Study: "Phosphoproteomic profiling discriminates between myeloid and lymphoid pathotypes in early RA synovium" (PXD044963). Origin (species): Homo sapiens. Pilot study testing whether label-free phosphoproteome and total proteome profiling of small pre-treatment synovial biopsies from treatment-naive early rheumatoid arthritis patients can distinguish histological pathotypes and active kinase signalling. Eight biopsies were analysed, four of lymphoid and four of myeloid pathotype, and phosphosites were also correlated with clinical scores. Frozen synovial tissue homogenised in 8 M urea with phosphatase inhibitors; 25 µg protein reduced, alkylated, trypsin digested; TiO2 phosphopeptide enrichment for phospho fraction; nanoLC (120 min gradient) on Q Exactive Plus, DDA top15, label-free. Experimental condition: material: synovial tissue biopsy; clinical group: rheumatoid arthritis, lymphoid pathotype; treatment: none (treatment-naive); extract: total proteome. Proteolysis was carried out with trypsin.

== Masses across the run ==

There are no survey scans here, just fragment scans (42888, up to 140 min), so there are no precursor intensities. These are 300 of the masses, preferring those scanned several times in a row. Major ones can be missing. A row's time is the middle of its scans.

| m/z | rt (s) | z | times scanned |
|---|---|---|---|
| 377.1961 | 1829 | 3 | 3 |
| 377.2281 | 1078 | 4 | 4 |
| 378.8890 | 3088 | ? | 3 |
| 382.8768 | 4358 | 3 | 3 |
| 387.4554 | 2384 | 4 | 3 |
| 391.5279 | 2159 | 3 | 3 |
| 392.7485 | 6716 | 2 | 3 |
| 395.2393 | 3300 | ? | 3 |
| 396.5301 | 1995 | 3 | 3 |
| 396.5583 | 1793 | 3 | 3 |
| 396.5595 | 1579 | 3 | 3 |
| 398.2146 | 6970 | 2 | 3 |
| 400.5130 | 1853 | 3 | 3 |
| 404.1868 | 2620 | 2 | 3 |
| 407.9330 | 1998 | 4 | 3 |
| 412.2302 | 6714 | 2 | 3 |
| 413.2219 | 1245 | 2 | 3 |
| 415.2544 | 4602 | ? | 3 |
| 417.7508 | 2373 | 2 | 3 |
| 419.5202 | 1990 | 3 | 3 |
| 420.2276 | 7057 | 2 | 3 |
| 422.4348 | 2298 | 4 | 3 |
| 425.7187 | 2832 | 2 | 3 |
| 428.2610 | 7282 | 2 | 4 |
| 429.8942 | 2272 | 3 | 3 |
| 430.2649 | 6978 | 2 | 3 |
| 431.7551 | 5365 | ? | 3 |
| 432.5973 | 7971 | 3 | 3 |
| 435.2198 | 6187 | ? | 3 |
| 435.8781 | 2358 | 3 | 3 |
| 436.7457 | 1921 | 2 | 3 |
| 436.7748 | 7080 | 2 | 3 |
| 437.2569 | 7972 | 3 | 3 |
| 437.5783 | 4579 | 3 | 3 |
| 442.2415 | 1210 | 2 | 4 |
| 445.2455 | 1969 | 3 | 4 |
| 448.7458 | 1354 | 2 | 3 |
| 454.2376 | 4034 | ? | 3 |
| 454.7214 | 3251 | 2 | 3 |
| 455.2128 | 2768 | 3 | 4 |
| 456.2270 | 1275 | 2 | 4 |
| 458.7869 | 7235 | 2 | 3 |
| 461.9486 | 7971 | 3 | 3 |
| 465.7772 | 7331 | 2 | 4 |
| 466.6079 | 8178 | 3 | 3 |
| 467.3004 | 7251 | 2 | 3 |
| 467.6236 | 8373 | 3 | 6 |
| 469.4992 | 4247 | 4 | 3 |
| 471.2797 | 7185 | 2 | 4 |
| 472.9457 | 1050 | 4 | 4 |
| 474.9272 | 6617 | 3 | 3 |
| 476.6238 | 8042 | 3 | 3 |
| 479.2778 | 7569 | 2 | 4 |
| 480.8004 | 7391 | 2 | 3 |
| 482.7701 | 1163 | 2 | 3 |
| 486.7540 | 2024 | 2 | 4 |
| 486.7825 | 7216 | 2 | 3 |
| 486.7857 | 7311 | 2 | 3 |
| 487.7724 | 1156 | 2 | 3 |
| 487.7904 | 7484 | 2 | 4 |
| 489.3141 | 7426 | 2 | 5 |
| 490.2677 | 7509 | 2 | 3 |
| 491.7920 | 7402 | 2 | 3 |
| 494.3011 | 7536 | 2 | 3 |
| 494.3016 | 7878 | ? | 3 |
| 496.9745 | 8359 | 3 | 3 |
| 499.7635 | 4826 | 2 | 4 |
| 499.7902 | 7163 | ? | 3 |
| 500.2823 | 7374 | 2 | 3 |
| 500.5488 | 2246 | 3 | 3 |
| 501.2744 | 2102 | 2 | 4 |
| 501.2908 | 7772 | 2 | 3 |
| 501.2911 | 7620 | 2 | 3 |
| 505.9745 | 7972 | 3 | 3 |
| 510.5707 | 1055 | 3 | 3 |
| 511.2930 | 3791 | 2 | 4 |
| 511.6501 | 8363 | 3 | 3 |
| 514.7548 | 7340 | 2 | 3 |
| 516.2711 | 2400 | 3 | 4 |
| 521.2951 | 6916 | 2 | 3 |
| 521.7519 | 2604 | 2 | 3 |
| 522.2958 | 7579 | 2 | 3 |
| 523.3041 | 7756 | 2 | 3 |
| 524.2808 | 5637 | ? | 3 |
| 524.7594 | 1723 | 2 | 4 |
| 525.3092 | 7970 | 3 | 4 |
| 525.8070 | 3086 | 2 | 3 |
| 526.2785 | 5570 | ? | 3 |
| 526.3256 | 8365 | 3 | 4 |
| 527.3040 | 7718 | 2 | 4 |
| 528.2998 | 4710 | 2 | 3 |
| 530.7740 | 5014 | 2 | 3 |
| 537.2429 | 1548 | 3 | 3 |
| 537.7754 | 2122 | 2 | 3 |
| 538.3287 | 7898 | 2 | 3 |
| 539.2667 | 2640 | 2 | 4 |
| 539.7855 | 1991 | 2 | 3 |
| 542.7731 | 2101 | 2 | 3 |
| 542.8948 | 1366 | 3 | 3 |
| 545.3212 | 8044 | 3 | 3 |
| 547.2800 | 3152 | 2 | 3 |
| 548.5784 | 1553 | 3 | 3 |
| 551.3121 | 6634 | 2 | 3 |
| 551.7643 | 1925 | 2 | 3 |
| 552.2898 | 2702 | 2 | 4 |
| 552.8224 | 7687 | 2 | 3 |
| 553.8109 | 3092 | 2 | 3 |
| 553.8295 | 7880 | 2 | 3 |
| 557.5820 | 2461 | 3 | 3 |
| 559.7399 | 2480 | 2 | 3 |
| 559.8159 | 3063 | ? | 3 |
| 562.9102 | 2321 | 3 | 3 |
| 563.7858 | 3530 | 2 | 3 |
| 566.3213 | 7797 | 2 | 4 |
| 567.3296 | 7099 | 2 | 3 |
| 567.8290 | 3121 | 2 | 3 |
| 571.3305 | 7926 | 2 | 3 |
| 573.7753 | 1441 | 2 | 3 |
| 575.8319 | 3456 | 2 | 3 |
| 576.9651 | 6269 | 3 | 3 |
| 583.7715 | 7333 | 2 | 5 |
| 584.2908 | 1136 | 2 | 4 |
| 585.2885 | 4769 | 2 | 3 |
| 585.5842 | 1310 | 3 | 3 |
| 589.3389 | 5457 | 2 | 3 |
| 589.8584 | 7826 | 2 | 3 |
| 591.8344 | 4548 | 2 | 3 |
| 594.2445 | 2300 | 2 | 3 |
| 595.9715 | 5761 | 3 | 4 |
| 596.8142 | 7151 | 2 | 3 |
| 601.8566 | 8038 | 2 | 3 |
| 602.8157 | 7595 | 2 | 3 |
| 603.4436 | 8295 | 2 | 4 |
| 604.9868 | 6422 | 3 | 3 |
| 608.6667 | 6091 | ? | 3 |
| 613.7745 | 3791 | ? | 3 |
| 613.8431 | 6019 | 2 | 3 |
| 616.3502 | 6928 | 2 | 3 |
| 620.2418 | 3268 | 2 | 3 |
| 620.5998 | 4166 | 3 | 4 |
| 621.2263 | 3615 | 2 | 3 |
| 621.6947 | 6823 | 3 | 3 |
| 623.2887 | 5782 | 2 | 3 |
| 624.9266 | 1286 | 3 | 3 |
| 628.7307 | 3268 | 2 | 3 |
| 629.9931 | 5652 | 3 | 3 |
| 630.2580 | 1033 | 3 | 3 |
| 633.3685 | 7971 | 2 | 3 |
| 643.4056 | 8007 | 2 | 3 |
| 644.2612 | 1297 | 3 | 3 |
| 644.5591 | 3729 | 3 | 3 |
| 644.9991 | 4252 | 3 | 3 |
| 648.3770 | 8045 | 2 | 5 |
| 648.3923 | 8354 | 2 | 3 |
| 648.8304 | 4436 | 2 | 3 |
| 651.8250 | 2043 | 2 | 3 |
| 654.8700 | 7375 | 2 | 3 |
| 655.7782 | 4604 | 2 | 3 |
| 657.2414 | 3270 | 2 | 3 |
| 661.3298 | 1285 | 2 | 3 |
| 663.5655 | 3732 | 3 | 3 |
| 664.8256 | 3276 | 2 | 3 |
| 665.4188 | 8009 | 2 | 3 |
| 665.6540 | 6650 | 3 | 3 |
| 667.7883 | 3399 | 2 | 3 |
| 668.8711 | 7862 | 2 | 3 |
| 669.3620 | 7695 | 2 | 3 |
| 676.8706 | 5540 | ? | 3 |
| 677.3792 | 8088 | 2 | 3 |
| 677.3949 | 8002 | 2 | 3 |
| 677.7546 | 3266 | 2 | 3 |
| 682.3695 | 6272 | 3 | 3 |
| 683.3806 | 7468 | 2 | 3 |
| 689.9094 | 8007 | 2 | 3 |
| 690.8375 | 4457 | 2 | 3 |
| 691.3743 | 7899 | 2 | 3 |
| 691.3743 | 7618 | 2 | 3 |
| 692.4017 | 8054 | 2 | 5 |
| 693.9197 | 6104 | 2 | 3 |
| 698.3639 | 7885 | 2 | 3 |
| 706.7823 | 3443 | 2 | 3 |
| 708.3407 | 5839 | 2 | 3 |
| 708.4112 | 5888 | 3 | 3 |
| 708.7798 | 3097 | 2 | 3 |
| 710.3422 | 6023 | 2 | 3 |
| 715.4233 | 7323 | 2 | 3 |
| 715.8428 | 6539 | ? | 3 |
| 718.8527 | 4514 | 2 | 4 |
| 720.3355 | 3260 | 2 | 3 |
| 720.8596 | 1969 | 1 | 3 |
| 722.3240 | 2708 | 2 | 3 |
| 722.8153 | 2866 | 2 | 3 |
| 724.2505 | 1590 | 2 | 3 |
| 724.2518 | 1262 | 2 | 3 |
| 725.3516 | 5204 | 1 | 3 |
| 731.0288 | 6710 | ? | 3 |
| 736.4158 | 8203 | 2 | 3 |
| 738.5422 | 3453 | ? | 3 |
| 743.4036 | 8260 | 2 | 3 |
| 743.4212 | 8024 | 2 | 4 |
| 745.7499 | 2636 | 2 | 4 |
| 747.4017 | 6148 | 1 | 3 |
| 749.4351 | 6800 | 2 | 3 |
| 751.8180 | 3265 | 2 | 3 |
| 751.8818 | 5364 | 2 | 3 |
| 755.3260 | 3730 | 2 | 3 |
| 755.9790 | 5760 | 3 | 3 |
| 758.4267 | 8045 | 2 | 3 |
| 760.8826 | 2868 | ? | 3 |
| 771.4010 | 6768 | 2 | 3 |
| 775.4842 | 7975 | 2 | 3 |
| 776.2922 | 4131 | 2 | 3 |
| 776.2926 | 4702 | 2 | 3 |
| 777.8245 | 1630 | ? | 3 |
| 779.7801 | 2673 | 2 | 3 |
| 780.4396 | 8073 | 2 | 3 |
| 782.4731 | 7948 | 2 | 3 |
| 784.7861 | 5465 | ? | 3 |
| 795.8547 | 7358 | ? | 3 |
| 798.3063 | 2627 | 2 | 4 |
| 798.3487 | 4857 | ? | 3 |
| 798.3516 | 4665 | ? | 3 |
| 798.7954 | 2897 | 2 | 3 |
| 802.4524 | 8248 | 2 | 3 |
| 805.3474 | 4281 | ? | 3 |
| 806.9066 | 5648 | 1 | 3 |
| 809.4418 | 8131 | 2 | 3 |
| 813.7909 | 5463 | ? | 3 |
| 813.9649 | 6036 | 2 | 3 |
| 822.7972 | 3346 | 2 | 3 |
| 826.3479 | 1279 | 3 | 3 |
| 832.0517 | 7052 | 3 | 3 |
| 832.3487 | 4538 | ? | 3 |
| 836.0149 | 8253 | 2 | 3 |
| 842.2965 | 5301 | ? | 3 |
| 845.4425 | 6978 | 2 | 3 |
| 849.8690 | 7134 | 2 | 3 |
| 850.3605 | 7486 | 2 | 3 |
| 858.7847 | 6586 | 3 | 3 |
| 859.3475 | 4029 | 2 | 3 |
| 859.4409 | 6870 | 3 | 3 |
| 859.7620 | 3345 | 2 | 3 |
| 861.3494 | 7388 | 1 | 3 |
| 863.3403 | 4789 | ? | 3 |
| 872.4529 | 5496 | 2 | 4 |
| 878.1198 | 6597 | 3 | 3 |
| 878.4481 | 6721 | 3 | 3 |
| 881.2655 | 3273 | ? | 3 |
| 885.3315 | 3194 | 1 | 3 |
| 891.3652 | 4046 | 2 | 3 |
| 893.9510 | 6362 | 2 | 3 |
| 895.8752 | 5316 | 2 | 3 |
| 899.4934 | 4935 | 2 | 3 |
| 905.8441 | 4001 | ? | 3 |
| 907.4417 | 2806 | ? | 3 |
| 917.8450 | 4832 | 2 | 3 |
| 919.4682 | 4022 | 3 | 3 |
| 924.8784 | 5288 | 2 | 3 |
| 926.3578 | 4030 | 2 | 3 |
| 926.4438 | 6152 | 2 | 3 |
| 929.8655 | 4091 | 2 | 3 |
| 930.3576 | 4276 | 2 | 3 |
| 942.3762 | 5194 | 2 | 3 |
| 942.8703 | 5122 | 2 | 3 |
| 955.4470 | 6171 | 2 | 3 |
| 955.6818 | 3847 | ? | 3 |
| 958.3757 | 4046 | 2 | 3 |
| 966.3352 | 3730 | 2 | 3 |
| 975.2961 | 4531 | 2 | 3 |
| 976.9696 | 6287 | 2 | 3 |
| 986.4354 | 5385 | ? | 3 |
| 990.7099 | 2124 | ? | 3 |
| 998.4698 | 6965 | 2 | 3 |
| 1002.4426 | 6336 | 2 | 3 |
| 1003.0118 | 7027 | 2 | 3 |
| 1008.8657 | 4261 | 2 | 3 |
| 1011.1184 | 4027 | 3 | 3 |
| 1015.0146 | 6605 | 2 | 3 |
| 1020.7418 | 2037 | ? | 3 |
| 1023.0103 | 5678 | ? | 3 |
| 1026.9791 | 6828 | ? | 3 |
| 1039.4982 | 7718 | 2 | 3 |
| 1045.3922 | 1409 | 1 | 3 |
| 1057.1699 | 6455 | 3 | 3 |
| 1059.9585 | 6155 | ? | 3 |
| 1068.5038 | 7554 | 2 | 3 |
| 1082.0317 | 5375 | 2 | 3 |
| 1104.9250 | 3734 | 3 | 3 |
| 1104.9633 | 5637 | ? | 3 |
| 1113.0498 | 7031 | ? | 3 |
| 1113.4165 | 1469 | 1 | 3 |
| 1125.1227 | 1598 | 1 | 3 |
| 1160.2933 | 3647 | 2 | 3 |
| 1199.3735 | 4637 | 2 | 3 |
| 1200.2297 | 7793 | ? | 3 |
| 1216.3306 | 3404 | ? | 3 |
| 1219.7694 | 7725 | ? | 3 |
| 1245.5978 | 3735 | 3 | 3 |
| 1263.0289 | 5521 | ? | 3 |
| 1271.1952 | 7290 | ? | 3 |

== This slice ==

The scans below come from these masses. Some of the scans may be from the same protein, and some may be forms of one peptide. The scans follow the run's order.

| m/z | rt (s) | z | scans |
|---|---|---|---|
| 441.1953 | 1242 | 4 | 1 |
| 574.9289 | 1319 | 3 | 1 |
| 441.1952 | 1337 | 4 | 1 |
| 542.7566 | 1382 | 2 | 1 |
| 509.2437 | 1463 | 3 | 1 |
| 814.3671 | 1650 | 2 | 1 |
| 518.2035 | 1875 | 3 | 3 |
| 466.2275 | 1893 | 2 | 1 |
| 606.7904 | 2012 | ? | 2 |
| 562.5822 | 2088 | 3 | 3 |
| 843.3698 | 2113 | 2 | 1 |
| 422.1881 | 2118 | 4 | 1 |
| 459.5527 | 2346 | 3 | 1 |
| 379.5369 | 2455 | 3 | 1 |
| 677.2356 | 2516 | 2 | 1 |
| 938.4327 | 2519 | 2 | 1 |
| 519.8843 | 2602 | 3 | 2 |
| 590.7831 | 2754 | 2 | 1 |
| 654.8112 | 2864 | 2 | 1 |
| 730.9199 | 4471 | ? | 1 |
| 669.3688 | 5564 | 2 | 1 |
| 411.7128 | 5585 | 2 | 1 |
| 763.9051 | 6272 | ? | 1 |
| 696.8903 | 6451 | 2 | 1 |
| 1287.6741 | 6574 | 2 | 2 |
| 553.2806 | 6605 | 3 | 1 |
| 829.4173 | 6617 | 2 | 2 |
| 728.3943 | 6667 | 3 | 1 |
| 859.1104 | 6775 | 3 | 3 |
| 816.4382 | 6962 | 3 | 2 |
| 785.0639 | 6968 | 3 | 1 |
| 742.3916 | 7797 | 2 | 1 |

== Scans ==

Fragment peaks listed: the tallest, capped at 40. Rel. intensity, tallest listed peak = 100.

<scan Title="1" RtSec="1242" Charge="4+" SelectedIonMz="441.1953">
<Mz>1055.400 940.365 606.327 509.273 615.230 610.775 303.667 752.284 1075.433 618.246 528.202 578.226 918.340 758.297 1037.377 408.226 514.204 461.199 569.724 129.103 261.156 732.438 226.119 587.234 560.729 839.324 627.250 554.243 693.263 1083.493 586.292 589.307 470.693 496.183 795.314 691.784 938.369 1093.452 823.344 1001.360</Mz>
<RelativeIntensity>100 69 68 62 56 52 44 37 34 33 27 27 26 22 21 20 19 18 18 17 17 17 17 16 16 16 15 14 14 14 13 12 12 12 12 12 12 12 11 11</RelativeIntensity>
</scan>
Peak annotations:
261.156 y2
408.226 y3
509.273 y4
606.327 y5
303.667 y5^2+
1083.493 y9
610.775 y10^2+
554.243 y14^3+
627.250 b11^2+
129.103 y1-H2O
569.724 b10-H2O^2+
618.246 b11-H2O^2+
Call: TDTSHHD(-h2o)QDHPTFNK
Match probability: 40%
Alternative assignments: TDTSHHDQD(-h2o)HPTFNK 40%
Protein: Alpha-1-antitrypsin (SERPINA1, P01009), if the peptide is right

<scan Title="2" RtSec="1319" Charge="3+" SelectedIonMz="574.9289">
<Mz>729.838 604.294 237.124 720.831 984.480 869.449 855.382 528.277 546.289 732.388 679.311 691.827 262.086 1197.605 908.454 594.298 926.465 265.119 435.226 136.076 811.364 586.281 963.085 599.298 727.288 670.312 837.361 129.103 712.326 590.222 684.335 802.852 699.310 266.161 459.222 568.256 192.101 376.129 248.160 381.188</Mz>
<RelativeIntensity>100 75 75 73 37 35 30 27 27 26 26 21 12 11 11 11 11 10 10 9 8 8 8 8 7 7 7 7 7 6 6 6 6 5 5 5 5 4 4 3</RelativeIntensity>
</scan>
Peak annotations:
248.160 y2
546.289 y5
732.388 y6
869.449 y7
435.226 y7^2+
984.480 y8
1197.605 y10
599.298 y10^2+
679.311 y11^2+
729.838 y12^2+
811.364 y13^2+
265.119 b2
129.103 y1-H2O
528.277 y5-H2O
670.312 y11-H2O^2+
720.831 y12-H2O^2+
802.852 y13-NH3^2+
237.124 a2
262.086 int(TC(cam))
376.129 int(TC(cam)N)
136.076 imm. Y
Call: TYTC(cam)NVDHK(cm)PSNTK
Match probability: 70%
Protein: Immunoglobulin heavy constant gamma 2 (IGHG2, P01859) (or a close relative), if the peptide is right

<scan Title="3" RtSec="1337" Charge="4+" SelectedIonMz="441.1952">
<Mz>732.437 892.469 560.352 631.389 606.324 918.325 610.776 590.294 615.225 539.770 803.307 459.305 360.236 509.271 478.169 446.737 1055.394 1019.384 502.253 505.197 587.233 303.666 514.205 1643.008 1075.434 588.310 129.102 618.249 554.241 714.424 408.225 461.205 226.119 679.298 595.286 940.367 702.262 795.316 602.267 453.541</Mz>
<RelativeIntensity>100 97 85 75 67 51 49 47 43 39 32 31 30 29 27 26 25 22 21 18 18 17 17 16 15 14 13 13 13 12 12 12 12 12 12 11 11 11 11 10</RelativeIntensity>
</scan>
Peak annotations:
408.225 y3
509.271 y4
606.324 y5
303.666 y5^2+
610.776 y10^2+
679.298 y11^2+
554.241 y14^3+
1019.384 b9
129.102 y1-H2O
588.310 y5-H2O
602.267 y10-NH3^2+
618.249 b11-H2O^2+
478.169 int(HD(-h2o)QD)
Call: TDTSHHD(-h2o)QDHPTFNK
Match probability: 40%
Alternative assignments: TDTSHHDQD(-h2o)HPTFNK 40%
Protein: Alpha-1-antitrypsin (SERPINA1, P01009)

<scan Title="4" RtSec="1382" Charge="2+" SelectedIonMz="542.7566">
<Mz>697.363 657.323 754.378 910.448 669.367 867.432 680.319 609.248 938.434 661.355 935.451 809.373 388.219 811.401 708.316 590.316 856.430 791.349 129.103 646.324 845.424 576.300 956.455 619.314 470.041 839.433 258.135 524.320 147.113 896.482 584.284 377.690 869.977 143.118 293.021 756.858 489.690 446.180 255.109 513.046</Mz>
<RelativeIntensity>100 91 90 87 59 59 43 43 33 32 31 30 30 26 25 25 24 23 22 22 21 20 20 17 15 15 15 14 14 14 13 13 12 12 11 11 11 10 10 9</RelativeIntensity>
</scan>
Peak annotations:
147.113 y1
446.180 b3
609.248 b4
708.316 b5
809.373 b6
129.103 y1-H2O
791.349 b6-H2O
680.319 a5
Call: RC(cam)Q(deam)YVTEK
Match probability: 80%
Protein: Fructose-bisphosphate aldolase A (ALDOA, P04075) (or a close relative), if the peptide is right

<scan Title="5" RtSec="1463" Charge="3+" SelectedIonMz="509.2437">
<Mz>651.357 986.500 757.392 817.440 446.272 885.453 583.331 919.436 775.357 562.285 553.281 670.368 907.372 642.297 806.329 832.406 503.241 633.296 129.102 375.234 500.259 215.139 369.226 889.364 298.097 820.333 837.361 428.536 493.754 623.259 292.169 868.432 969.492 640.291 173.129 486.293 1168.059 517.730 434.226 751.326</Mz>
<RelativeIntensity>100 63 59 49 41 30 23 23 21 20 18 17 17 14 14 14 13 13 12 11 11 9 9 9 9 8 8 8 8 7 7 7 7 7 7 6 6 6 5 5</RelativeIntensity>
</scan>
Peak annotations:
375.234 y3
446.272 y4
583.331 y5
292.169 y5^2+
670.368 y6
757.392 y7
885.453 y8
986.500 y9
493.754 y9^2+
562.285 y10^2+
642.297 y11^2+
428.536 y11^3+
868.432 y8-NH3
434.226 y8-H2O^2+
553.281 y10-H2O^2+
633.296 y11-H2O^2+
623.259 b5-H2O
751.326 b6-H2O
215.139 a2
503.241 precursor-H2O^3+
298.097 int(C(cam)H)
Call: ELC(cam)HTQSSHASLR
Match probability: 99%
Protein: Ribosome-binding protein 1 (RRBP1, Q9P2E9)

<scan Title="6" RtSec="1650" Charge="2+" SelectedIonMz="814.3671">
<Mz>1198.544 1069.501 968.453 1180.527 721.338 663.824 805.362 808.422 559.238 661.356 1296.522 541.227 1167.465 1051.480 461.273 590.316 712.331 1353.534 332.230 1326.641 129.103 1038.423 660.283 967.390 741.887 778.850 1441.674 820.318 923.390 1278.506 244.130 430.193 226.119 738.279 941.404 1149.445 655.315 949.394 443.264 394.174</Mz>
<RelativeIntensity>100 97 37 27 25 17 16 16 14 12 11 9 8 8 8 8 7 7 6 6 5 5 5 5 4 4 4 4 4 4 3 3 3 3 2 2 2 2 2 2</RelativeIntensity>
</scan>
Peak annotations:
332.230 y3
461.273 y4
590.316 y5
661.356 y6
808.422 y7
968.453 y8
1069.501 y9
1198.544 y10
1326.641 y11
663.824 y11^2+
1441.674 y12
721.338 y12^2+
778.850 y13^2+
430.193 b4
559.238 b5
660.283 b6
820.318 b7
967.390 b8
1038.423 b9
1167.465 b10
1353.534 b12
129.103 y1-H2O
443.264 y4-H2O
1180.527 y10-H2O
655.315 y11-NH3^2+
712.331 y12-H2O^2+
541.227 b5-H2O
1149.445 b10-H2O
1278.506 b11-H2O
805.362 precursor-H2O^2+
244.130 int(DK)
Call: ADDKETC(cam)FAEEGKK
Match probability: 99%
Protein: Albumin (ALB, P02768)

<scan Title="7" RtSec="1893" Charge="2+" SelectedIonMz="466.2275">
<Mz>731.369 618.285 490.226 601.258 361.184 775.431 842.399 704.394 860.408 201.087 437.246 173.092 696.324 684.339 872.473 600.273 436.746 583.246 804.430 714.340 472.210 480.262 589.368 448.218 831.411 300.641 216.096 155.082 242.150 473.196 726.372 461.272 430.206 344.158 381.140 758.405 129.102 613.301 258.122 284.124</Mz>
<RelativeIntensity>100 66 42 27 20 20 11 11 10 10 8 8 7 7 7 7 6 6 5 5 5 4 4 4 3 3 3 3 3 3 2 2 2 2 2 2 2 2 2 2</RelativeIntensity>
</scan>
Peak annotations:
361.184 y3
618.285 y6
731.369 y7
860.408 y8
201.087 b2
344.158 y3-NH3
472.210 y5-NH3
600.273 y6-H2O
601.258 y6-NH3
300.641 y6-H2O^2+
714.340 y7-NH3
842.399 y8-H2O
173.092 a2
Call: AELEGAGER
Match probability: 99%
Protein: Isoform 2 of Negative elongation factor B (NELFB, Q8WX92-2)

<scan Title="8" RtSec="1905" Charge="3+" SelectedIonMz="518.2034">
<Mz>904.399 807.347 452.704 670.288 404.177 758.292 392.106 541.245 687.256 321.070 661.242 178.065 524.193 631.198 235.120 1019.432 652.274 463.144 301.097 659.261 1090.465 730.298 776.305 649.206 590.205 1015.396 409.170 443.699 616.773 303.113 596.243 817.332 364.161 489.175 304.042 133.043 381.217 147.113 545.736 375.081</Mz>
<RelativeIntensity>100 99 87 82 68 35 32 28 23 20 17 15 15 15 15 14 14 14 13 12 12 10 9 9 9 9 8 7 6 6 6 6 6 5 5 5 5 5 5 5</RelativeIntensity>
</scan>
Peak annotations:
147.113 y1
381.217 y3
541.245 y4
670.288 y5
807.347 y6
404.177 y6^2+
904.399 y7
452.704 y7^2+
1019.432 y8
1090.465 y9
545.736 y9^2+
616.773 y11^2+
321.070 b2
392.106 b3
463.144 b4
649.206 b6
652.274 y5-H2O
443.699 y7-H2O^2+
631.198 b6-H2O
133.043 a1
235.120 int(PH)
303.113 int(C(cam)AA)
364.161 int(PHE)
524.193 int(PHEC(cam))
590.205 int(HEC(cam)Y)
687.256 int(PHEC(cam)Y)
758.292 int(PHEC(cam)YA)
Call: C(cam)C(cam)AAADPHEC(cam)YAK
Match probability: 99%
Protein: Albumin (ALB, P02768)

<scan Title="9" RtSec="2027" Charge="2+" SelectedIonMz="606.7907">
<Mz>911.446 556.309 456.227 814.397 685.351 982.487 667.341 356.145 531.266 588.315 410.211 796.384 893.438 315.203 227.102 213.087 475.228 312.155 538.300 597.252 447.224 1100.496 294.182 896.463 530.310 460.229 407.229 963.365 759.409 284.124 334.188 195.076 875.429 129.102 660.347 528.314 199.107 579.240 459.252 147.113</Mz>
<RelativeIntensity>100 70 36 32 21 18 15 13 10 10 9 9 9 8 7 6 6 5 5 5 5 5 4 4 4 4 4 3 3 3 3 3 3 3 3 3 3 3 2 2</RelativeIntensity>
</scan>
Peak annotations:
147.113 y1
315.203 y3
459.252 y5
556.309 y6
685.351 y7
814.397 y8
911.446 y9
456.227 y9^2+
982.487 y10
129.102 y1-H2O
538.300 y6-H2O
667.341 y7-H2O
796.384 y8-H2O
893.438 y9-H2O
447.224 y9-H2O^2+
213.087 b2-H2O
284.124 b3-H2O
199.107 int(PE-CO)
227.102 int(PE)
356.145 int(PEE)
597.252 int(PEEPGS)
Call: ETAPEEPGSPAK
Match probability: 99%
Protein: Beta-adducin (ADD2, P35612)

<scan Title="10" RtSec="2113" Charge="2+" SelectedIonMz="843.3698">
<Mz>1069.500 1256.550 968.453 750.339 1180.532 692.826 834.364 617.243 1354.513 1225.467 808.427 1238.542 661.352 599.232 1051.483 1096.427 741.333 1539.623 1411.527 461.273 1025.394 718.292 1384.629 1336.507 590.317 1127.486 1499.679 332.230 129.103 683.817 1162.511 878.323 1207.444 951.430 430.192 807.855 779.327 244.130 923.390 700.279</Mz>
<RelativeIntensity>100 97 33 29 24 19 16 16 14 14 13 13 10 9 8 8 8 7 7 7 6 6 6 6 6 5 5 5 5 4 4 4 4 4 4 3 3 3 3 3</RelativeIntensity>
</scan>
Peak annotations: nothing assigned
Call: no peptide assigned

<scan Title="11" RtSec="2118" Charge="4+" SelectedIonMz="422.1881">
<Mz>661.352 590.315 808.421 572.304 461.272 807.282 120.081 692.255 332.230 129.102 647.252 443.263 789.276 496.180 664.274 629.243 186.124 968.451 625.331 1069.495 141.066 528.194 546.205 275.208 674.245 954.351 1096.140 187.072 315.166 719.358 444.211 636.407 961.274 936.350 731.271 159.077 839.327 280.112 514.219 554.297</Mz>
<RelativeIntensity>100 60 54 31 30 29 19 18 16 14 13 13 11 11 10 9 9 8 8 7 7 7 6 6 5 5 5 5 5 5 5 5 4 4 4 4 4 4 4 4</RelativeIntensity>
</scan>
Relative to scan 6, the neutral mass is about 58.00 Da heavier. The peaks in common include scan 6's y3, y4, y5, y6, y7, y8 and y9.
Peak annotations:
275.208 y2
332.230 y3
461.272 y4
590.315 y5
661.352 y6
808.421 y7
968.451 y8
1069.495 y9
187.072 b2
129.102 y1-H2O
443.263 y4-H2O
572.304 y5-H2O
159.077 a2
186.124 int(GK)
315.166 int(EGK)
444.211 int(EEGK)
546.205 int(DDK(cm)E)
120.081 imm. F
Call: ADDK(cm)ETC(cam)FAEEGKK
Match probability: 70%
Protein: Albumin (ALB, P02768), if the peptide is right

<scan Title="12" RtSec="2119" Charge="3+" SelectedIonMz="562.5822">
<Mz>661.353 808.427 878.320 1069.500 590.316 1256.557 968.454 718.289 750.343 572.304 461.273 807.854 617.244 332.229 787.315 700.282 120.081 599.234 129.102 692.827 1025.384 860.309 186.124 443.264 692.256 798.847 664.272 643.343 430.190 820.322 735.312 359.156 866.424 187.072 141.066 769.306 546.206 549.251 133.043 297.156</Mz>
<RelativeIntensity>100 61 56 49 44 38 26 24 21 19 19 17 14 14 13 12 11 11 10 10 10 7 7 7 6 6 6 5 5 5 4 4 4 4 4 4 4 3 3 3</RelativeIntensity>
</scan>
Peak annotations: nothing assigned
Call: unknown

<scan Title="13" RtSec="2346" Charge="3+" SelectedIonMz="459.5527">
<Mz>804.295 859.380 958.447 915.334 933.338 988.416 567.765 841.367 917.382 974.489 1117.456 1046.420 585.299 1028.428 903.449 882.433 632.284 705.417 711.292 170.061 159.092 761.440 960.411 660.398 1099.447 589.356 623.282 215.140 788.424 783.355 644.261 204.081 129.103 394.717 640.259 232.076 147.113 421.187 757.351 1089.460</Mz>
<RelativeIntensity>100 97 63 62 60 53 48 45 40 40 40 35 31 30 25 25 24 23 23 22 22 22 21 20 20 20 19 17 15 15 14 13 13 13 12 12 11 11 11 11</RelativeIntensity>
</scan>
Peak annotations:
147.113 y1
788.424 y7
394.717 y7^2+
903.449 y8
974.489 y9
567.765 y10^2+
632.284 y11^2+
1046.420 b9
129.103 y1-H2O
623.282 y11-H2O^2+
215.140 a2
Call: LEC(cam)ADDRADLAK
Match probability: 99%
Protein: Albumin (ALB, P02768)

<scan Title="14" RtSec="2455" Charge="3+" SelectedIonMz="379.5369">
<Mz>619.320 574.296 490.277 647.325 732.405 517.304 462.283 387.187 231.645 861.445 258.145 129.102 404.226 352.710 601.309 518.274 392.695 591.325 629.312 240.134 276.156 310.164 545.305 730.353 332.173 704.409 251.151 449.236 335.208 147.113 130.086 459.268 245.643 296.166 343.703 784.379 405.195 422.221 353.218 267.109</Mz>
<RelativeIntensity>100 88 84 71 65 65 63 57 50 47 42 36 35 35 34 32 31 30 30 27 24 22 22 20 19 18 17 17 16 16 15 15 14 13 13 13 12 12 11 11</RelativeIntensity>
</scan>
Peak annotations:
147.113 y1
861.445 y7
518.274 b4
619.320 b5
310.164 b5^2+
129.102 y1-H2O
130.086 y1-NH3
422.221 y7-H2O^2+
601.309 b5-H2O
730.353 b6-H2O
490.277 a4
591.325 a5
Call: KM(ox)IETEELK
Match probability: 80%
Protein: Centriolin (CNTRL, Q7Z7A1), if the peptide is right

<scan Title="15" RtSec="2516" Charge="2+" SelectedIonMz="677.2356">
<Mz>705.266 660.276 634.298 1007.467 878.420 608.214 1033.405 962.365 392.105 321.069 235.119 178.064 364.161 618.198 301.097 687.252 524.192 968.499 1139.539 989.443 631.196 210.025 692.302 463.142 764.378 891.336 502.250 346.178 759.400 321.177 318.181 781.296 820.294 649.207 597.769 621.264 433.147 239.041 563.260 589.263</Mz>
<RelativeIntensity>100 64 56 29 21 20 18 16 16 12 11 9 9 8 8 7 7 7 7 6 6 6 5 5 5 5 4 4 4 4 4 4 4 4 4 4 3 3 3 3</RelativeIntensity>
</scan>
Against scan 8, this peptide measures about 199.13 Da lighter. Recurring here: that scan's b2, b3, b4 and b6. Shifted by that mass: that scan's y6 to 608.214 (y4 here), y7 to 705.266 (y5 here), y8 to 820.294 (y6 here), y9 to 891.336 (y7 here).
Peak annotations:
608.214 y4
705.266 y5
820.294 y6
891.336 y7
962.365 y8
1033.405 y9
321.069 b2
392.105 b3
463.142 b4
649.207 b6
687.252 y5-H2O
631.196 b6-H2O
235.119 int(PH)
364.161 int(PHE)
524.192 int(PHEC(cam))
Call: C(cam)C(cam)AAADPHEC(cam)Y
Match probability: 99%
Protein: Albumin (ALB, P02768)

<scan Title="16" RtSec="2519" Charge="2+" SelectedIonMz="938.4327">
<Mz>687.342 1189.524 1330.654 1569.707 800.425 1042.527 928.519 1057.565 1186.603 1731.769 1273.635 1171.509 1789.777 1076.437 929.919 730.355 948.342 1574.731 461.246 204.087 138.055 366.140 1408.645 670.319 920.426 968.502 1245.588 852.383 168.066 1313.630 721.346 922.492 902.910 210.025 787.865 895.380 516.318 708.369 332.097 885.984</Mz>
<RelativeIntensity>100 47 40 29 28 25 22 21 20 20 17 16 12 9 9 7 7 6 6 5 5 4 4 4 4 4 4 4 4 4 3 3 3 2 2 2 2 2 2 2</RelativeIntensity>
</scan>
Peak annotations:
461.246 y4
687.342 y6
800.425 y7
928.519 y8
1057.565 y9
1186.603 y10
1273.635 y11
1330.654 y12
730.355 y13^2+
1574.731 y14
787.865 y14^2+
852.383 y15^2+
902.910 y16^2+
948.342 b9
1076.437 b10
1189.524 b11
670.319 y6-NH3
1313.630 y12-NH3
721.346 y13-H2O^2+
1171.509 b11-H2O
1569.707 b15-H2O
929.919 precursor-NH3^2+
Call: ATEDEGSEQ(deam)KIPEATNR
Match probability: 99%
Protein: Antithrombin-III (SERPINC1, P01008)

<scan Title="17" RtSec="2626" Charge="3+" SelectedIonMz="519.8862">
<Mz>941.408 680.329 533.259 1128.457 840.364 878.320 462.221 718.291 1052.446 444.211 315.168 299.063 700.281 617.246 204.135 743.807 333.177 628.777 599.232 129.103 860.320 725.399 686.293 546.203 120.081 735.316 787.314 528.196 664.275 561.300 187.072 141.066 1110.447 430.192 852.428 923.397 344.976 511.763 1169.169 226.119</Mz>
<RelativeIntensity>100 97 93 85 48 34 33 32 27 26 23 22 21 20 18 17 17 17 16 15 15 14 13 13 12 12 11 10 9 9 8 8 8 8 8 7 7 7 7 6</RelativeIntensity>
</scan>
Peak annotations: nothing assigned
Call: none found

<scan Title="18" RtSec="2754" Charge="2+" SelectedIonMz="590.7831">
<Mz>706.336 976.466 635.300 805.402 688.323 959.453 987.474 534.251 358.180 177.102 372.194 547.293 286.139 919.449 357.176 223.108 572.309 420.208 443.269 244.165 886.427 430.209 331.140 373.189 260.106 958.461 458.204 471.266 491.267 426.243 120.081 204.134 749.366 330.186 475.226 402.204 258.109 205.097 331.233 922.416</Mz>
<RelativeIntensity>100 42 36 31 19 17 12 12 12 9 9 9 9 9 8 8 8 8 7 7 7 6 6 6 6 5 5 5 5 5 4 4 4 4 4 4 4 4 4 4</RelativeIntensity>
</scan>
Peak annotations:
204.134 y2
420.208 y4
534.251 y5
635.300 y6
706.336 y7
805.402 y8
919.449 y9
976.466 y10
205.097 b2
475.226 b5
688.323 y7-H2O
958.461 y10-H2O
458.204 b5-NH3
177.102 a2
120.081 imm. F
Call: GFGNVATNTDGK
Match probability: 99%
Protein: Fibrinogen beta chain (FGB, P02675)

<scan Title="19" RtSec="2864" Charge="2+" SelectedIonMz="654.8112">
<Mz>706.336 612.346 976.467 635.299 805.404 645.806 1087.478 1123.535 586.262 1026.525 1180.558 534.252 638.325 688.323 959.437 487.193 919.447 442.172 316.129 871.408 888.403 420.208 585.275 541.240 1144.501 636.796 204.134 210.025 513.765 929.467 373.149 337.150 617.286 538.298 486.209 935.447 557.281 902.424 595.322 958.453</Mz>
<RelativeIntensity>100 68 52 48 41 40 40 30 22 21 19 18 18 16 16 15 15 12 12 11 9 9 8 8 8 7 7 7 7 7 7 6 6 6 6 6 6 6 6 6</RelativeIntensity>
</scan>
Relative to scan 18, this peptide measures about 128.06 Da heavier. The peaks in common include that scan's y2, y4, y5, y6, y7, y8, y9 and y10.
Peak annotations:
204.134 y2
420.208 y4
534.252 y5
635.299 y6
706.336 y7
805.404 y8
919.447 y9
976.467 y10
1123.535 y11
1180.558 y12
617.286 y6-H2O
688.323 y7-H2O
902.424 y9-NH3
958.453 y10-H2O
959.437 y10-NH3
316.129 b3-NH3
373.149 b4-NH3
486.209 b5-H2O
487.193 b5-NH3
585.275 b6-H2O
586.262 b6-NH3
871.408 b9-H2O
1087.478 b11-H2O
1144.501 b12-H2O
645.806 precursor-H2O^2+
Call: QGFGNVATNTDGK
Match probability: 99%
Protein: Fibrinogen beta chain (FGB, P02675)

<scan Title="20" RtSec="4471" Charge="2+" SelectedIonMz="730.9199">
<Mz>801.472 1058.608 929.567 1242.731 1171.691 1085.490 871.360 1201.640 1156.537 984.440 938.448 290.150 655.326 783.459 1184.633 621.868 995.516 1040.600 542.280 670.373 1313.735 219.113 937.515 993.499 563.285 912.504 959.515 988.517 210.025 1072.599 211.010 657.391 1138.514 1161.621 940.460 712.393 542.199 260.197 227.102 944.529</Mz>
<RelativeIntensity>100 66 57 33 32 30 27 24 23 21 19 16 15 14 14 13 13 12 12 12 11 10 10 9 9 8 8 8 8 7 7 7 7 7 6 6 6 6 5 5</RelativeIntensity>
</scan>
Peak annotations:
260.197 y2
801.472 y7
929.567 y8
1058.608 y9
1171.691 y10
1242.731 y11
621.868 y11^2+
657.391 y12^2+
219.113 b2
290.150 b3
959.515 b9
1072.599 b10
1201.640 b11
783.459 y7-H2O
1040.600 y9-H2O
542.280 int(PTTLE)
Call: FAALEKPTTLELK
Match probability: 99%
Protein: Spectrin beta chain, erythrocytic (SPTB, P11277)

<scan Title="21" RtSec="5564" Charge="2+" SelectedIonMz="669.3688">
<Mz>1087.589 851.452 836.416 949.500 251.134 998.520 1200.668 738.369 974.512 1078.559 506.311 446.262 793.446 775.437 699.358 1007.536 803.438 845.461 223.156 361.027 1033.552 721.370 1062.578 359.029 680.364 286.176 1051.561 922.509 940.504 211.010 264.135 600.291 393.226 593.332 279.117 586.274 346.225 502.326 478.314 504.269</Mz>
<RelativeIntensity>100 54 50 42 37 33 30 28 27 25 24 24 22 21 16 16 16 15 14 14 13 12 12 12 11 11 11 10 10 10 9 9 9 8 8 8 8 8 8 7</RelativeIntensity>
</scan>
Peak annotations:
502.326 y4
845.461 y7
974.512 y8
1087.589 y9
1200.668 y10
836.416 b7
949.500 b8
1062.578 b9
346.225 b3-H2O
223.156 a2
Call: HLLEVEDLLQ(deam)K
Match probability: 99%
Protein: Spectrin beta chain, erythrocytic (SPTB, P11277)

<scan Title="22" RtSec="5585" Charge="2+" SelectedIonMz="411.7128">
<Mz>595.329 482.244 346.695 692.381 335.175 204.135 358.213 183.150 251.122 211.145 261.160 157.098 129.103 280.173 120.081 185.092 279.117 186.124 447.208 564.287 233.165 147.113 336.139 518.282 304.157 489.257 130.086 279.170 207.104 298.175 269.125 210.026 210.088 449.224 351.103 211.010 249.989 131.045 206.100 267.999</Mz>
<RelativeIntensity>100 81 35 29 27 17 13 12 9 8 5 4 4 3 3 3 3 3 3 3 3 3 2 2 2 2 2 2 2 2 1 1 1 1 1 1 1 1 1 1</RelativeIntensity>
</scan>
Peak annotations:
147.113 y1
204.135 y2
335.175 y3
482.244 y4
595.329 y5
692.381 y6
346.695 y6^2+
131.045 b1
129.103 y1-H2O
130.086 y1-NH3
186.124 y2-H2O
210.088 b2-H2O
183.150 int(PL-CO)
211.145 int(PL)
233.165 int(LF-CO)
251.122 int(FM-CO)
261.160 int(LF)
279.117 int(FM)
336.139 int(FMG)
358.213 int(PLF)
449.224 int(LFMG)
489.257 int(PLFM)
120.081 imm. F
Call: (carb)-SPLFMGK
Match probability: 90%
Protein: Alpha-1-antitrypsin (SERPINA1, P01009)

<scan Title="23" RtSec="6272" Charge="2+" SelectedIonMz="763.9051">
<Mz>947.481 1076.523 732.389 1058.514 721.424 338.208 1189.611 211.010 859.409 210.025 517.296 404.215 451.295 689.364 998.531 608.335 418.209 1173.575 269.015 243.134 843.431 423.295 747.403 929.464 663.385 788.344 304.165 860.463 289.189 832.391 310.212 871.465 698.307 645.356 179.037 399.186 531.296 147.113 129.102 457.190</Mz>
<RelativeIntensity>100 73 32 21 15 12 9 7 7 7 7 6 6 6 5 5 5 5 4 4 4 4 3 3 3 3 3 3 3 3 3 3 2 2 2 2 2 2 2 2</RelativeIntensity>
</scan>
Peak annotations:
147.113 y1
289.189 y3
404.215 y4
517.296 y5
645.356 y6
732.389 y7
947.481 y9
1076.523 y10
1189.611 y11
338.208 b3
451.295 b4
129.102 y1-H2O
843.431 y8-NH3
929.464 y9-H2O
1058.514 y10-H2O
310.212 a3
423.295 a4
243.134 int(LE)
Call: (pyro)-QLLLESQSQLDAAK
Match probability: 99%
Protein: Ribosome-binding protein 1 (RRBP1, Q9P2E9)

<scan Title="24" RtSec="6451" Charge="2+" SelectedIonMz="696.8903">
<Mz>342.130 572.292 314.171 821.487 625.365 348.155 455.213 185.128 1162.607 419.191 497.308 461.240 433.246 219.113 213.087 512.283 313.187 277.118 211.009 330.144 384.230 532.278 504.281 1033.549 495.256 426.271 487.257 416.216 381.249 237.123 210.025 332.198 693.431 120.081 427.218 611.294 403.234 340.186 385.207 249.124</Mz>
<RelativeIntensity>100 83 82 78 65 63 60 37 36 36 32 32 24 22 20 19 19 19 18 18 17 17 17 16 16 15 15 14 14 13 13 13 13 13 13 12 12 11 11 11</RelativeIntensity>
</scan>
Peak annotations:
572.292 y5
185.128 b2
426.271 b4
497.308 b5
625.365 b6
821.487 b8
1162.607 b11
313.187 int(ALQ)
342.130 int(PDE)
455.213 int(PDEL)
Call: LALQAQPVPDELV
Match probability: 99%
Protein: Ankyrin-1 (ANK1, P16157)

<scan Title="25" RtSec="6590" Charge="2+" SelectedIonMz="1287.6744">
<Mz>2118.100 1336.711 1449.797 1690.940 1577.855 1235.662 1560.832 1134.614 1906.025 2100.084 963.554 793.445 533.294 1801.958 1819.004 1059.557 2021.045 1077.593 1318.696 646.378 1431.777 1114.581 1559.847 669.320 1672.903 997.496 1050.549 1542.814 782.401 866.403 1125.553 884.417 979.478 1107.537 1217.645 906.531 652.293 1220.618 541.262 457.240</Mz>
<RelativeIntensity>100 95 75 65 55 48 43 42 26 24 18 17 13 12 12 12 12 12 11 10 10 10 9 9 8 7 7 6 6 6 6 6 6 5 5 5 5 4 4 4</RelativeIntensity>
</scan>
Peak annotations:
533.294 y5
646.378 y6
793.445 y7
906.531 y8
963.554 y9
1077.593 y10
1134.614 y11
1235.662 y12
1336.711 y13
1449.797 y14
1577.855 y15
1690.940 y16
1819.004 y17
1906.025 y18
2021.045 y19
2118.100 y20
1059.557 y20^2+
457.240 b4
669.320 b6
884.417 b8
997.496 b9
1125.553 b10
1217.645 y12-H2O
1318.696 y13-H2O
1431.777 y14-H2O
1559.847 y15-H2O
1560.832 y15-NH3
1801.958 y17-NH3
2100.084 y20-H2O
1050.549 y20-H2O^2+
1114.581 y21-H2O^2+
652.293 b6-NH3
866.403 b8-H2O
979.478 b9-H2O
1107.537 b10-H2O
1220.618 b11-H2O
541.262 int(PDSQL)
Call: TLNQPDSQLQLTTGNGLFLSEGLK
Match probability: 99%
Protein: Alpha-1-antitrypsin (SERPINA1, P01009)

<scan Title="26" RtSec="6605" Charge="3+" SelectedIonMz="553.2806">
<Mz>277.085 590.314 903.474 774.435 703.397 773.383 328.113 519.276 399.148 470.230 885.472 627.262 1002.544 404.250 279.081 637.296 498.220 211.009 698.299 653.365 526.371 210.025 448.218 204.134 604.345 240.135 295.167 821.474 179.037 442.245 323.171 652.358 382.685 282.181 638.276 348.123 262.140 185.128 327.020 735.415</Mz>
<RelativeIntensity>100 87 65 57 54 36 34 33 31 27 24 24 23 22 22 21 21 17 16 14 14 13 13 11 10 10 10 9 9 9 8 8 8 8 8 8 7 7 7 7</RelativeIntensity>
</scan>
Peak annotations:
204.134 y2
404.250 y4
519.276 y5
590.314 y6
703.397 y7
774.435 y8
903.474 y9
1002.544 y10
885.472 y9-H2O
240.135 b3-H2O
638.276 b7-H2O
185.128 int(AL)
328.113 int(PDD)
399.148 int(PDDA)
498.220 int(PDDAV)
627.262 int(PDDAVE)
Call: GTVPDDAVEALADSLGK
Match probability: 99%
Protein: Calpastatin (CAST, P20810)

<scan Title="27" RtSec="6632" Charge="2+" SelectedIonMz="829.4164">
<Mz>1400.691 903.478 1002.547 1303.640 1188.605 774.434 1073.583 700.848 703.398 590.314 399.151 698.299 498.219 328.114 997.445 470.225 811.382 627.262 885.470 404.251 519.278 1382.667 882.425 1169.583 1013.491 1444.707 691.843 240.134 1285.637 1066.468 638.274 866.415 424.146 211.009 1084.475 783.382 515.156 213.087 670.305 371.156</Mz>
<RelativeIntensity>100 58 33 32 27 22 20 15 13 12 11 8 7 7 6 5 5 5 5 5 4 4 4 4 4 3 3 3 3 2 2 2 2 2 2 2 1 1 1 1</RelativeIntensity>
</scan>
The same neutral mass as scan 26, at another charge and at about the same time. Recurring here: scan 26's y4, y5, y6, y7, y8, y9 and y10.
Peak annotations:
404.251 y4
519.278 y5
590.314 y6
703.398 y7
774.434 y8
903.478 y9
1002.547 y10
1073.583 y11
1188.605 y12
1303.640 y13
1400.691 y14
700.848 y14^2+
470.225 b5
885.470 y9-H2O
1285.637 y13-H2O
1382.667 y14-H2O
691.843 y14-H2O^2+
240.134 b3-H2O
638.274 b7-H2O
213.087 int(PD)
328.114 int(PDD)
399.151 int(PDDA)
498.219 int(PDDAV)
627.262 int(PDDAVE)
Call: GTVPDDAVEALADSLGK
Match probability: 99%
Protein: Calpastatin (CAST, P20810)

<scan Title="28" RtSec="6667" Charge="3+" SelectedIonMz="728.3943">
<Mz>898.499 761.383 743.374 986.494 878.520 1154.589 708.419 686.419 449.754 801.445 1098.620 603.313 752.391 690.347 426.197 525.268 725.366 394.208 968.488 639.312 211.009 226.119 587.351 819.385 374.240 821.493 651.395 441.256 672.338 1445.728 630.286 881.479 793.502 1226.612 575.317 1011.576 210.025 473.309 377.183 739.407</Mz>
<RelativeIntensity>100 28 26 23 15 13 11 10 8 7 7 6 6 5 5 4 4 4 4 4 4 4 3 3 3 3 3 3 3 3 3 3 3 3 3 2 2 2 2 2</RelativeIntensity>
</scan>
Peak annotations:
374.240 y3
473.309 y4
587.351 y5
686.419 y6
801.445 y7
898.499 y8
449.754 y8^2+
1011.576 y9
1098.620 y10
603.313 b6
690.347 b7
761.383 b8
986.494 b10
881.479 y8-NH3
672.338 b7-H2O
743.374 b8-H2O
968.488 b10-H2O
1154.589 b12-H2O
575.317 a6
226.119 int(PQ)
426.197 int(PDVN)
525.268 int(PDVNV)
639.312 int(PDVNVN)
Call: TPSFGISAPQVSIPDVNVNLK
Match probability: 99%
Protein: Neuroblast differentiation-associated protein AHNAK (AHNAK, Q09666)

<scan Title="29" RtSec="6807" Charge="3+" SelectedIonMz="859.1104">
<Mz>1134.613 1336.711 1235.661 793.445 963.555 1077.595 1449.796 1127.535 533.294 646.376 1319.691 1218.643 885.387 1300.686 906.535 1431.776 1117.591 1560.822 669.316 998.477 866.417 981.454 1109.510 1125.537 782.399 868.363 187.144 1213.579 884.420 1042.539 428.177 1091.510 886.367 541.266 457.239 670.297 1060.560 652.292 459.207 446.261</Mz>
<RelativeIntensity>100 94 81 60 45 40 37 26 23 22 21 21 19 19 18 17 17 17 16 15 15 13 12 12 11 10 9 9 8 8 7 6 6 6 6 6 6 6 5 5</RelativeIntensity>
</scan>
Against scan 25, this peptide measures about 0.98 Da heavier. The peaks in common include scan 25's y7, y8, y9, y10, y11, y12, y13 and y14. Moved by the same mass: scan 25's b8 to 885.387, b9 to 998.477.
Peak annotations:
446.261 y4
533.294 y5
646.376 y6
793.445 y7
906.535 y8
963.555 y9
1077.595 y10
1134.613 y11
1235.661 y12
1336.711 y13
1449.796 y14
457.239 b4
669.316 b6
885.387 b8
998.477 b9
1060.560 y10-NH3
1117.591 y11-NH3
1218.643 y12-NH3
1319.691 y13-NH3
1431.776 y14-H2O
1560.822 y15-NH3
652.292 b6-NH3
868.363 b8-NH3
981.454 b9-NH3
1109.510 b10-NH3
187.144 a2
428.177 int(QPDS)
Call: TLNQPDSQ(deam)LQLTTGNGLFLSEGLK
Match probability: 70%
Alternative assignments: TLNQ(deam)PDSQLQLTTGNGLFLSEGLK 10%; TLN(deam)QPDSQLQLTTGNGLFLSEGLK 5%
Protein: Alpha-1-antitrypsin (SERPINA1, P01009)

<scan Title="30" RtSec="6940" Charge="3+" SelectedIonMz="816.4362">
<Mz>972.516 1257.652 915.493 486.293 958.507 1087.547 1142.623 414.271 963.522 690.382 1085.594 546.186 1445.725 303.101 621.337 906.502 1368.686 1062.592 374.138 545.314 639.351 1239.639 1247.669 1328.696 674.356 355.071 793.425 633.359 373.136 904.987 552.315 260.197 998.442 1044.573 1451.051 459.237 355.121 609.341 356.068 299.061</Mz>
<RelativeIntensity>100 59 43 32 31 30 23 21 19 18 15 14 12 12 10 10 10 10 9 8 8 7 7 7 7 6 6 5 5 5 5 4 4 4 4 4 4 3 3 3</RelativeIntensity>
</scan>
Peak annotations:
260.197 y2
414.271 y4
545.314 y5
674.356 y6
958.507 y9
1087.547 y10
1257.652 y12
904.987 y18^2+
639.351 b8
793.425 b10
906.502 b11
963.522 b12
1062.592 b13
1247.669 b15
1239.639 y12-H2O
1368.686 y13-NH3
621.337 b8-H2O
1044.573 b13-H2O
552.315 int(PGIGVQ)
Call: GPTVGGGLPGIGVQGLEGNLQ(deam)MPGIK
Match probability: 98%
Protein: Neuroblast differentiation-associated protein AHNAK (AHNAK, Q09666)

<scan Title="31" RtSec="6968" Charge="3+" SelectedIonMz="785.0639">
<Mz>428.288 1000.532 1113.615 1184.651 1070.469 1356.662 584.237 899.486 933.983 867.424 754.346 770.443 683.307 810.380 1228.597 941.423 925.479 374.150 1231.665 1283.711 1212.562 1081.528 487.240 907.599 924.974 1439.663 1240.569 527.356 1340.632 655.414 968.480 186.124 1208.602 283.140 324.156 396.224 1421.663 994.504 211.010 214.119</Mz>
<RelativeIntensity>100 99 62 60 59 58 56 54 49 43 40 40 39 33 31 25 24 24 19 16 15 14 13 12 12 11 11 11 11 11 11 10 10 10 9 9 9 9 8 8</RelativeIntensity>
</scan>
Peak annotations:
428.288 y4
527.356 y5
655.414 y6
770.443 y7
899.486 y8
1000.532 y9
1113.615 y10
1184.651 y11
1283.711 y12
933.983 y17^2+
214.119 b2
374.150 b3
487.240 b4
810.380 b7
941.423 b8
1070.469 b9
1240.569 b11
924.974 y17-H2O^2+
186.124 a2
324.156 int(PPE)
396.224 int(QVPA)
584.237 int(PPEME)
683.307 int(PPEMEV)
925.479 y17-H2O^2+ 13C
Call: NVC(cam)LPPEMEVALTEDQVPALK
Match probability: 99%
Protein: Microtubule-associated protein 4 (MAP4, P27816)

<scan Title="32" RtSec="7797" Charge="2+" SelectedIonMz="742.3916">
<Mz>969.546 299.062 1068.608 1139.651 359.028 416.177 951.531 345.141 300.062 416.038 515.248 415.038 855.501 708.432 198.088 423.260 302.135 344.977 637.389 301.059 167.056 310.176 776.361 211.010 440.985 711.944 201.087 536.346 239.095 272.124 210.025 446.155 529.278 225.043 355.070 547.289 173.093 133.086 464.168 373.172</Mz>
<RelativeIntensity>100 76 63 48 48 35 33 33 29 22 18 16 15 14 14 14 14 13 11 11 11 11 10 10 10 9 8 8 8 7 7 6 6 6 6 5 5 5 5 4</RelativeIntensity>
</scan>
Peak annotations:
310.176 y2
423.260 y3
536.346 y4
637.389 y5
708.432 y6
855.501 y7
969.546 y8
1068.608 y9
1139.651 y10
345.141 b3
416.177 b4
515.248 b5
776.361 b7
951.531 y8-H2O
198.088 b2-H2O
173.093 int(AT)
201.087 int(AE)
272.124 int(AEA)
Call: (carb)-TAEAVNFATLLYK
Match probability: 90%
Protein: Ankyrin-1 (ANK1, P16157)

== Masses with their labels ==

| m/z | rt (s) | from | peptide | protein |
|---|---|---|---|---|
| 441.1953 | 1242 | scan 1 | TDTSHHD(-h2o)QDHPTFNK (only a guess) | SERPINA1, if the peptide is right |
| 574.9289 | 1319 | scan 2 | TYTC(cam)NVDHK(cm)PSNTK (uncertain) | IGHG2 (or a close relative), if the peptide is right |
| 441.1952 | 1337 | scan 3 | TDTSHHD(-h2o)QDHPTFNK (site uncertain) | SERPINA1 |
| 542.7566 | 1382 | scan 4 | RC(cam)Q(deam)YVTEK (uncertain) | ALDOA (or a close relative), if the peptide is right |
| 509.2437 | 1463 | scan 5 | ELC(cam)HTQSSHASLR | RRBP1 |
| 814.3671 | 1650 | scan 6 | ADDKETC(cam)FAEEGKK | ALB |
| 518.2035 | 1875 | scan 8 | C(cam)C(cam)AAADPHEC(cam)YAK | ALB |
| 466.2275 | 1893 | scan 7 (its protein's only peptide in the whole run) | AELEGAGER | NELFB (rests on one peptide) |
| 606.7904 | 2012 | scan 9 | ETAPEEPGSPAK | ADD2 |
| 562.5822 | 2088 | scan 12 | no label | - |
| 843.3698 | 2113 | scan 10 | no label | - |
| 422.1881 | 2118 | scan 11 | ADDK(cm)ETC(cam)FAEEGKK (uncertain) | ALB, if the peptide is right |
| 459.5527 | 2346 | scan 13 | LEC(cam)ADDRADLAK | ALB |
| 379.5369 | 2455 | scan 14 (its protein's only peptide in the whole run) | KM(ox)IETEELK (uncertain) | CNTRL, if the peptide is right (rests on one peptide) |
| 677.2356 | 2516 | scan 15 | C(cam)C(cam)AAADPHEC(cam)Y | ALB |
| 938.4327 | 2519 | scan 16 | ATEDEGSEQ(deam)KIPEATNR | SERPINC1 |
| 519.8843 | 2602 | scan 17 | no label | - |
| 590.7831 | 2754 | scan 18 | GFGNVATNTDGK | FGB |
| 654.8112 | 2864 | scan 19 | QGFGNVATNTDGK | FGB |
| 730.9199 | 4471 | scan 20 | FAALEKPTTLELK | SPTB |
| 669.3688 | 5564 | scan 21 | HLLEVEDLLQ(deam)K | SPTB |
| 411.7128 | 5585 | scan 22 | (carb)-SPLFMGK | SERPINA1 |
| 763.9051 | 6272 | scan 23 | (pyro)-QLLLESQSQLDAAK | RRBP1 |
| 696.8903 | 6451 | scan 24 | LALQAQPVPDELV | ANK1 |
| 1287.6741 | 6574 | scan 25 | TLNQPDSQLQLTTGNGLFLSEGLK | SERPINA1 |
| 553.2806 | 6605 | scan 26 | GTVPDDAVEALADSLGK | CAST |
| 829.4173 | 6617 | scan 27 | GTVPDDAVEALADSLGK | CAST |
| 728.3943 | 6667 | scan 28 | TPSFGISAPQVSIPDVNVNLK | AHNAK |
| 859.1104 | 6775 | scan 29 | TLNQPDSQ(deam)LQLTTGNGLFLSEGLK (site uncertain) | SERPINA1 |
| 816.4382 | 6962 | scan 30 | GPTVGGGLPGIGVQGLEGNLQ(deam)MPGIK | AHNAK |
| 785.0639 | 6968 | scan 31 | NVC(cam)LPPEMEVALTEDQVPALK | MAP4 |
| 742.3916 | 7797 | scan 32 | (carb)-TAEAVNFATLLYK | ANK1 |

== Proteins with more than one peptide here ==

- Scans 3, 22, 25 and 29: 3 peptides of Alpha-1-antitrypsin (SERPINA1, P01009). These scans cover residues 35-49, 126-149 and 405-411 of its 418 residues. Scan 1 may belong here too.
- Scans 5 and 23: 2 peptides of Ribosome-binding protein 1 (RRBP1, Q9P2E9). These scans cover residues 890-902 and 1228-1241 of its 1410 residues.
- Scans 6, 8, 13 and 15: 4 peptides of Albumin (ALB, P02768). These scans cover residues 275-286, 384-396 and 585-598 of its 609 residues. Scan 11 may belong here too.
- Scans 18 and 19: 2 peptides of Fibrinogen beta chain (FGB, P02675). These scans cover residues 301-313 of its 491 residues.
- Scans 20 and 21: 2 peptides of Spectrin beta chain, erythrocytic (SPTB, P11277). These scans cover residues 559-569 and 2065-2077 of its 2137 residues.
- Scans 24 and 32: 2 peptides of Ankyrin-1 (ANK1, P16157). These scans cover residues 1106-1118 and 1219-1231 of its 1881 residues.
- Scans 28 and 30: 2 peptides of Neuroblast differentiation-associated protein AHNAK (AHNAK, Q09666). These scans cover residues 5184-5204 and 5473-5498 of its 5890 residues.